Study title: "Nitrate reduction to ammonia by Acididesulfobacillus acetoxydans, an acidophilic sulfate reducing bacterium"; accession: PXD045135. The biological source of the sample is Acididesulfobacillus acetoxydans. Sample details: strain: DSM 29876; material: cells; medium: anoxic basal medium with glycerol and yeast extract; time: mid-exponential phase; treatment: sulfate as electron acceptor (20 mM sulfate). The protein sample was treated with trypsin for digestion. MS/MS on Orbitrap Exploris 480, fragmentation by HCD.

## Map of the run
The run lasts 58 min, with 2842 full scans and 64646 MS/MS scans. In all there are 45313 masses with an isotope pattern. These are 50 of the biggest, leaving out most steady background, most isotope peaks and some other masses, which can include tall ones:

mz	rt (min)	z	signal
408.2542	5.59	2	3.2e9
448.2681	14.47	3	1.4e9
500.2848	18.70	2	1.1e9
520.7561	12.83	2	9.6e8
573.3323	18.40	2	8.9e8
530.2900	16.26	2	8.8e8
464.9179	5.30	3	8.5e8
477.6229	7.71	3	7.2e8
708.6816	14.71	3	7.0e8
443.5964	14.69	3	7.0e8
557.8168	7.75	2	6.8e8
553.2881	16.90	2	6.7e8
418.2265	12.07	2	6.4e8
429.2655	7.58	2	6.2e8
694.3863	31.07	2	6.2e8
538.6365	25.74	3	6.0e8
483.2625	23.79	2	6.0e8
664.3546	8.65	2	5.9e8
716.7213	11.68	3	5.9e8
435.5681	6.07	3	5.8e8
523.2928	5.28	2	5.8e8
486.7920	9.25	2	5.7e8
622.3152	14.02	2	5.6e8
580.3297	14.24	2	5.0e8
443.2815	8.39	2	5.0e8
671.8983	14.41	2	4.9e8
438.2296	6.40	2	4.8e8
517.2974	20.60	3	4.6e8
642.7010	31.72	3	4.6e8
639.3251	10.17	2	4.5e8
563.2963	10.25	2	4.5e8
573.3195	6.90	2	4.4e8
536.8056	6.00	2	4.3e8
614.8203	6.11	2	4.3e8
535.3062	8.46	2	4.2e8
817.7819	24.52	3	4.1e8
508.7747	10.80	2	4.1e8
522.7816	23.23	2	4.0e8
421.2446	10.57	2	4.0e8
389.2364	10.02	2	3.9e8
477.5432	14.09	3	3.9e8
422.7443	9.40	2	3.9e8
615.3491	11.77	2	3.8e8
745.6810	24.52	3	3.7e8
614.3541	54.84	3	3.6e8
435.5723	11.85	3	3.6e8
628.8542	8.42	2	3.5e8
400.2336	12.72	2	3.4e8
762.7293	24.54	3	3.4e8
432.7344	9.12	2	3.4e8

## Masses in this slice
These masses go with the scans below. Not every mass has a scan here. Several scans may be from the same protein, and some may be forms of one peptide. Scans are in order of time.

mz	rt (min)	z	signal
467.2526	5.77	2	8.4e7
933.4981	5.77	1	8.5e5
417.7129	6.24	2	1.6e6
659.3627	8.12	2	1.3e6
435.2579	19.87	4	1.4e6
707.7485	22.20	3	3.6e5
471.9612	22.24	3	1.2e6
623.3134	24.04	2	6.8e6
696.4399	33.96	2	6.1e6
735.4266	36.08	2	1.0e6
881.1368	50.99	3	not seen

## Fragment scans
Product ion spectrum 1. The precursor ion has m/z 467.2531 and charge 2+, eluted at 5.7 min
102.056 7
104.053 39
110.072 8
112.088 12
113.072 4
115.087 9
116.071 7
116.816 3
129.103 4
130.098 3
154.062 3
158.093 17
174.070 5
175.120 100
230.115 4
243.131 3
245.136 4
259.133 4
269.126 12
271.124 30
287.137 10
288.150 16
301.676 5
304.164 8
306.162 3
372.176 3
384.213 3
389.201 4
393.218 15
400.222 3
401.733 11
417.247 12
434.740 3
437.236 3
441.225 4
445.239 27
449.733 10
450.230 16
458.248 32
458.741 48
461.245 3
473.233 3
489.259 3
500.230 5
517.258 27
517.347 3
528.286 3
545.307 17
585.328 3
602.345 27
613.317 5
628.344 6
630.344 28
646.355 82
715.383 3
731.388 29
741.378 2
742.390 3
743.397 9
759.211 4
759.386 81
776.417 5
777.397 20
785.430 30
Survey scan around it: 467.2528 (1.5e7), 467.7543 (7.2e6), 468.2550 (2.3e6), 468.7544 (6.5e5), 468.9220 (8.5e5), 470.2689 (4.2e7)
Rank 1: MRTQIER (99%)
Matched peaks: y1 = 175.12; y2 = 304.16; y3 = 417.25; y4 = 545.31; y5 = 646.36; y6^2 = 401.73; b2 = 288.15; b3 = 389.20; b4 = 517.26; b4^2 = 259.13; b5 = 630.34; b6 = 759.39; y1-NH3 = 158.09; y2-NH3 = 287.14; y3-NH3 = 400.22; y4-NH3 = 528.29; y5-H2O = 628.34; y6-NH3 = 785.43; y6-NH3^2 = 393.22; b2-NH3 = 271.12; b3-NH3 = 372.18; b4-NH3 = 500.23; b5-NH3 = 613.32; b6-H2O = 741.38; a4 = 489.26; a5 = 602.35; a6 = 731.39; precursor-H2O^2 = 458.25; precursor-NH3^2 = 458.74; int. TQ = 230.12; Imm-E = 102.06; Imm-M = 104.05; Imm-R-NH3 = 112.09

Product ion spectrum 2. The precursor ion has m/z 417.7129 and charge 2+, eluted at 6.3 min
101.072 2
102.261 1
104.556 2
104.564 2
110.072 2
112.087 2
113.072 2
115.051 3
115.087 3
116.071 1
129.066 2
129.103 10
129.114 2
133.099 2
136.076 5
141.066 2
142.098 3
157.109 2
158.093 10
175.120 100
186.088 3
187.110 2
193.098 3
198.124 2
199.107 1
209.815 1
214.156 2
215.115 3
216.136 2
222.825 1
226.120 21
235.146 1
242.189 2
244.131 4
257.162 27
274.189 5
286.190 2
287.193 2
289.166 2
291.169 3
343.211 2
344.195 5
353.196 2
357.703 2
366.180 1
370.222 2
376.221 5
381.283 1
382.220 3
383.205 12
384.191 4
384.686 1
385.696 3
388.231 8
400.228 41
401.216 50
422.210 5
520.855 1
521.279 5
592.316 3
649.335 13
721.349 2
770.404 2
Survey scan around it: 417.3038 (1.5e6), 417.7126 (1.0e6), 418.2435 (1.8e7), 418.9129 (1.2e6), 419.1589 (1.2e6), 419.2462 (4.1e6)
Rank 1: GGAGAVMGSK (90%)
Matched peaks: y3 = 291.17; y4 = 422.21; y5 = 521.28; y6 = 592.32; y7 = 649.34; b2 = 115.05; b3 = 186.09; y1-H2O = 129.10; y2-H2O = 216.14; a3 = 158.09

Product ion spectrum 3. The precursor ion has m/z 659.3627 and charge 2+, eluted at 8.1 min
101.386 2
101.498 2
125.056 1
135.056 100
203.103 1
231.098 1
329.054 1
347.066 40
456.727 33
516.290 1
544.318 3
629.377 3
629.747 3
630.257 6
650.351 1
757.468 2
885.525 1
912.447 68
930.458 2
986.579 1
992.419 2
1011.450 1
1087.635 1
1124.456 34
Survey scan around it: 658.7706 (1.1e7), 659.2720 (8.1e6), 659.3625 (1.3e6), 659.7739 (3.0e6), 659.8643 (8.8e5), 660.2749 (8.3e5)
Rank 1: TETTQKLNNIR (90%)
Matched peaks: y4 = 516.29; y5 = 629.38; y6 = 757.47; y7 = 885.53; y8 = 986.58; y9 = 1087.64; y9^2 = 544.32; b2 = 231.10; a2 = 203.10; precursor-H2O^2 = 650.35

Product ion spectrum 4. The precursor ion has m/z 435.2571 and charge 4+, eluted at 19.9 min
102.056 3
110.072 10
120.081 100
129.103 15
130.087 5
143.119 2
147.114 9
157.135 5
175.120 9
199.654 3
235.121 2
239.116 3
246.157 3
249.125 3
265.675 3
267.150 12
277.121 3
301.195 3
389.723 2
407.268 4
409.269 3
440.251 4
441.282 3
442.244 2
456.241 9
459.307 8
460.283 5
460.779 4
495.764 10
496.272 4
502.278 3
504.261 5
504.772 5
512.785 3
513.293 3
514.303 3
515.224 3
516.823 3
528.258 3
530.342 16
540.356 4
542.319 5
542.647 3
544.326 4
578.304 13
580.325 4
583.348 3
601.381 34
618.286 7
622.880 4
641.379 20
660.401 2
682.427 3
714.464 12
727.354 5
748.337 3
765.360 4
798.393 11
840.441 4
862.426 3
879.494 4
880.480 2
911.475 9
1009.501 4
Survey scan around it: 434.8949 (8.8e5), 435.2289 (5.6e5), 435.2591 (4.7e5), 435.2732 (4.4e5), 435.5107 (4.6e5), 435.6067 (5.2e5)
Rank 1: IAGRQDVGNLLAAGVKR (90%)
Matched peaks: y1 = 175.12; y4 = 459.31; y5 = 530.34; y5^2 = 265.68; y6 = 601.38; y6^2 = 301.20; y7 = 714.46; y16^3 = 542.32; b9 = 911.48; b9^2 = 456.24; b10^2 = 512.79; a2 = 157.14
Probably mixed in: FFETHPHFLK [z=3] - y1 = 147.11; y3 = 407.27; y4 = 544.33; y5 = 641.38; y7 = 879.49

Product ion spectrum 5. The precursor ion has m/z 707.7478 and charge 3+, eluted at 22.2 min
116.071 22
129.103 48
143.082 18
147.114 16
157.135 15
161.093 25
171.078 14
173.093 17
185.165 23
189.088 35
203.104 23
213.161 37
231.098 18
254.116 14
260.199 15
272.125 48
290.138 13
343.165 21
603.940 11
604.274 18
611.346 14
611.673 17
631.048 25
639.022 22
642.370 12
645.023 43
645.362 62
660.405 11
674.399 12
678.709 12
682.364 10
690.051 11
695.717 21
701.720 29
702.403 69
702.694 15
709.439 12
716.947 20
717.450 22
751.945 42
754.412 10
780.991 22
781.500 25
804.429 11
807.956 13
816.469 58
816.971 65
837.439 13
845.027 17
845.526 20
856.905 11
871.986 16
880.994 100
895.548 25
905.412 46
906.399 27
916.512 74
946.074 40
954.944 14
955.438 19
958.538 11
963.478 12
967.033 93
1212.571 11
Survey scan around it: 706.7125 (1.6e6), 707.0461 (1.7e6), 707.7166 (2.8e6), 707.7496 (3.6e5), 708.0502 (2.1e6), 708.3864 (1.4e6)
Rank 1: TETTQKLNNIRIPPQVLR (90%)
Matched peaks: y6 = 709.44; y11^2 = 660.41; y12^2 = 716.95; y13^2 = 780.99; y14^2 = 845.03; y15^2 = 895.55; y16^2 = 946.07; y16^3 = 631.05; b2 = 231.10; a2 = 203.10; y12^2 isotope = 717.45; y14^2 isotope = 845.53

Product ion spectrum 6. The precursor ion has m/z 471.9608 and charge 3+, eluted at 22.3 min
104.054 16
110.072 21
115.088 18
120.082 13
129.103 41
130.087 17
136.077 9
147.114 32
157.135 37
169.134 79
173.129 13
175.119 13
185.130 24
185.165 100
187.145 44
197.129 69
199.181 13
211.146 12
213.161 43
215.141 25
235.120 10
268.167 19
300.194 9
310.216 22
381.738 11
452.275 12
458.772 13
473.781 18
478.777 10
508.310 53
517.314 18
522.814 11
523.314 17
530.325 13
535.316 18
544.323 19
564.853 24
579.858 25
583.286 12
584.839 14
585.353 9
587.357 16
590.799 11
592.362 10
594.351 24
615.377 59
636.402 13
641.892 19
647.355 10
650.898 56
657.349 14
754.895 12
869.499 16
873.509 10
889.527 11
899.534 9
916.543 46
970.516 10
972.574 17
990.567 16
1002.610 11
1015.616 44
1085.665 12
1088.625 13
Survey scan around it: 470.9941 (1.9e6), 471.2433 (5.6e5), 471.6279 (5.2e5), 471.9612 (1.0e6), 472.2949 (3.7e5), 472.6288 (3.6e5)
Rank 1: no reliable match

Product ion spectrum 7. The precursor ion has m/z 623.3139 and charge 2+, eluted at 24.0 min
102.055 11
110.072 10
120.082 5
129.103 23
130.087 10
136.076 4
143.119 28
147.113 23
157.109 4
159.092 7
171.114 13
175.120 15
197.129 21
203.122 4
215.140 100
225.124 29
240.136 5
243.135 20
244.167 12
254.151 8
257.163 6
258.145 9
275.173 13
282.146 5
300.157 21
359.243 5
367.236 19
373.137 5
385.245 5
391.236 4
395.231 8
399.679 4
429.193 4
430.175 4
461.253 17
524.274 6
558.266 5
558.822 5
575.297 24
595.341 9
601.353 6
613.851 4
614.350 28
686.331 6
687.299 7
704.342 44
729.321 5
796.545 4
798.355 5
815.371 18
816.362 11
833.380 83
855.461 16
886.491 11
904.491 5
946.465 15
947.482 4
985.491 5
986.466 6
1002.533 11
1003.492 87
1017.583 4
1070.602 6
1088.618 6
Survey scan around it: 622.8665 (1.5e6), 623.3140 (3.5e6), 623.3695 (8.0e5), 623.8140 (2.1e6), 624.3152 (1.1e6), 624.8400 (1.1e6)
Rank 1: ELGLEENWQK (99%)
Matched peaks: y1 = 147.11; y2 = 275.17; y3 = 461.25; y4 = 575.30; y5 = 704.34; y6 = 833.38; y7 = 946.47; y8 = 1003.49; b2 = 243.14; b3 = 300.16; y1-H2O = 129.10; y1-NH3 = 130.09; y2-H2O = 257.16; y2-NH3 = 258.15; y4-NH3 = 558.27; y5-H2O = 686.33; y6-H2O = 815.37; y6-NH3 = 816.36; y8-NH3 = 986.47; b2-H2O = 225.12; b3-H2O = 282.15; b4-H2O = 395.23; b5-H2O = 524.27; a1 = 102.06; a2 = 215.14; int. LG-CO = 143.12; int. LG = 171.11; int. EEN = 373.14; int. NWQ = 429.19; int. ENW = 430.18; Imm-W = 159.09
Probably mixed in: RALMTALEIAR [z=2] - y1 = 175.12; y3 = 359.24; b8 = 886.49; y8 = 904.49; y9 = 1017.58; b10 = 1070.60; y10 = 1088.62

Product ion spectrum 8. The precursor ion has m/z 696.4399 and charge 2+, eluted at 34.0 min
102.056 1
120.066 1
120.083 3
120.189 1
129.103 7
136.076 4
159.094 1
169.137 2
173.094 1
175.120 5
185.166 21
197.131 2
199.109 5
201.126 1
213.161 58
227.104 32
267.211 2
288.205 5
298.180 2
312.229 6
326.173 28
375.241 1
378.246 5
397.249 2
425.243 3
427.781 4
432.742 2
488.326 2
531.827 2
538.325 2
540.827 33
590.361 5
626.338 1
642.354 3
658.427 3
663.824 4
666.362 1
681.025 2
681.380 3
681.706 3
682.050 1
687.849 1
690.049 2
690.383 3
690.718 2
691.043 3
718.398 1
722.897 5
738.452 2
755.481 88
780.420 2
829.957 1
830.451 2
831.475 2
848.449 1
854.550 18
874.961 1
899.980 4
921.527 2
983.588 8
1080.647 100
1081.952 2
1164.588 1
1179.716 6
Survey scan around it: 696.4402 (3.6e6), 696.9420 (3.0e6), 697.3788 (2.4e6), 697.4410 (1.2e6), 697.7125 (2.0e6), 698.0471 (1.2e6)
Rank 1: VLVPEVPGLIVTR (99%)
Matched peaks: y1 = 175.12; y3 = 375.24; y4 = 488.33; y6 = 658.43; y7 = 755.48; y7^2 = 378.25; y8 = 854.55; y8^2 = 427.78; y9 = 983.59; y10 = 1080.65; y10^2 = 540.83; y11 = 1179.72; y11^2 = 590.36; b2 = 213.16; b3 = 312.23; b5 = 538.33; y7-NH3 = 738.45; y10-H2O^2 = 531.83; a2 = 185.17; int. VP = 197.13; int. PE-CO = 199.11; int. VT = 201.13; int. PE = 227.10; int. VPE = 326.17; int. VPEV = 425.24; Imm-E = 102.06

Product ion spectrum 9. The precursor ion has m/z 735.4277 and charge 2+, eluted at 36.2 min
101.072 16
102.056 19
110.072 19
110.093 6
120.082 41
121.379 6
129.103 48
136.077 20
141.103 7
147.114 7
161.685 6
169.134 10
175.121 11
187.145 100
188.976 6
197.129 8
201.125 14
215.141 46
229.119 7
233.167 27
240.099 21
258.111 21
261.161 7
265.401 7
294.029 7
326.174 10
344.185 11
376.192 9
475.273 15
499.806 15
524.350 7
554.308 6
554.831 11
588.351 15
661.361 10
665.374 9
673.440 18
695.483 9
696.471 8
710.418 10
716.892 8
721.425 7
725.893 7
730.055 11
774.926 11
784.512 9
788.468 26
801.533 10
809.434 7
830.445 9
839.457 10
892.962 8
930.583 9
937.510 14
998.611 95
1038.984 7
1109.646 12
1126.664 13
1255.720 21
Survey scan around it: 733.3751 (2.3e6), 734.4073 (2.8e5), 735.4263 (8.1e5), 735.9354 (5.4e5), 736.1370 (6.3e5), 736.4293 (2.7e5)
Rank 1: TIEQPLTVLWAAK (99%)
Matched peaks: y1 = 147.11; y4 = 475.27; y5 = 588.35; y7 = 788.47; y9 = 998.61; y9^2 = 499.81; y10 = 1126.66; y11 = 1255.72; b2 = 215.14; b3 = 344.19; y1-H2O = 129.10; y2-NH3 = 201.13; y10-NH3 = 1109.65; y10-H2O^2 = 554.83; b2-H2O = 197.13; b3-H2O = 326.17; a2 = 187.15; int. EQ-H2O = 240.10; int. EQ = 258.11; int. PLTVL = 524.35; Imm-Q = 101.07; Imm-E = 102.06

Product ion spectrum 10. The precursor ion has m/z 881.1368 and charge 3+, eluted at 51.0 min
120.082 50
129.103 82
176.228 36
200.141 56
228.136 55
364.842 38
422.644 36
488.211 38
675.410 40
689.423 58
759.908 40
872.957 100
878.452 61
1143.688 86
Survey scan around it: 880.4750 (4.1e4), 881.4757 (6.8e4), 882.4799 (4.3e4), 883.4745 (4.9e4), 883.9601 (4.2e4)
Rank 1: no confident match

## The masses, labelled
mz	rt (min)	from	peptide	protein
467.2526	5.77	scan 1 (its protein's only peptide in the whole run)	MRTQIER	Uncharacterized protein (A0A8S0WP80) (rests on one peptide)
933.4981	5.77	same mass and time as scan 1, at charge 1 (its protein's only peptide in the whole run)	MRTQIER	Uncharacterized protein (A0A8S0WP80) (rests on one peptide)
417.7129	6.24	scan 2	GGAGAVMGSK	Aldehyde ferredoxin oxidoreductase (A0A8S0XB11)
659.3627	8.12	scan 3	TETTQKLNNIR	Uncharacterized protein (A0A8S0VWZ9)
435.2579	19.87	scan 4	IAGRQDVGNLLAAGVKR	Aldehyde ferredoxin oxidoreductase (A0A8S0XB11)
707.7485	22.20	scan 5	TETTQKLNNIRIPPQVLR	Uncharacterized protein (A0A8S0VWZ9)
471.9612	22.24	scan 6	unknown	-
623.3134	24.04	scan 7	ELGLEENWQK	Uncharacterized protein (A0A8S0VWZ9)
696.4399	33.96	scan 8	VLVPEVPGLIVTR	hprK
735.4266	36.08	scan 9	TIEQPLTVLWAAK	ABC transporter periplasmic binding domain protein (A0A8S0XV21)
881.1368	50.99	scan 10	unknown	-

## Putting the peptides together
- Scans 2 and 4: 2 peptides of Aldehyde ferredoxin oxidoreductase (DEACI_1279, A0A8S0XB11). These scans cover residues 186-195 and 380-396 of its 599 residues.
- Scans 3, 5 and 7: 3 peptides of Uncharacterized protein (DEACI_2079, A0A8S0VWZ9). These scans cover residues 2-29 of its 56 residues.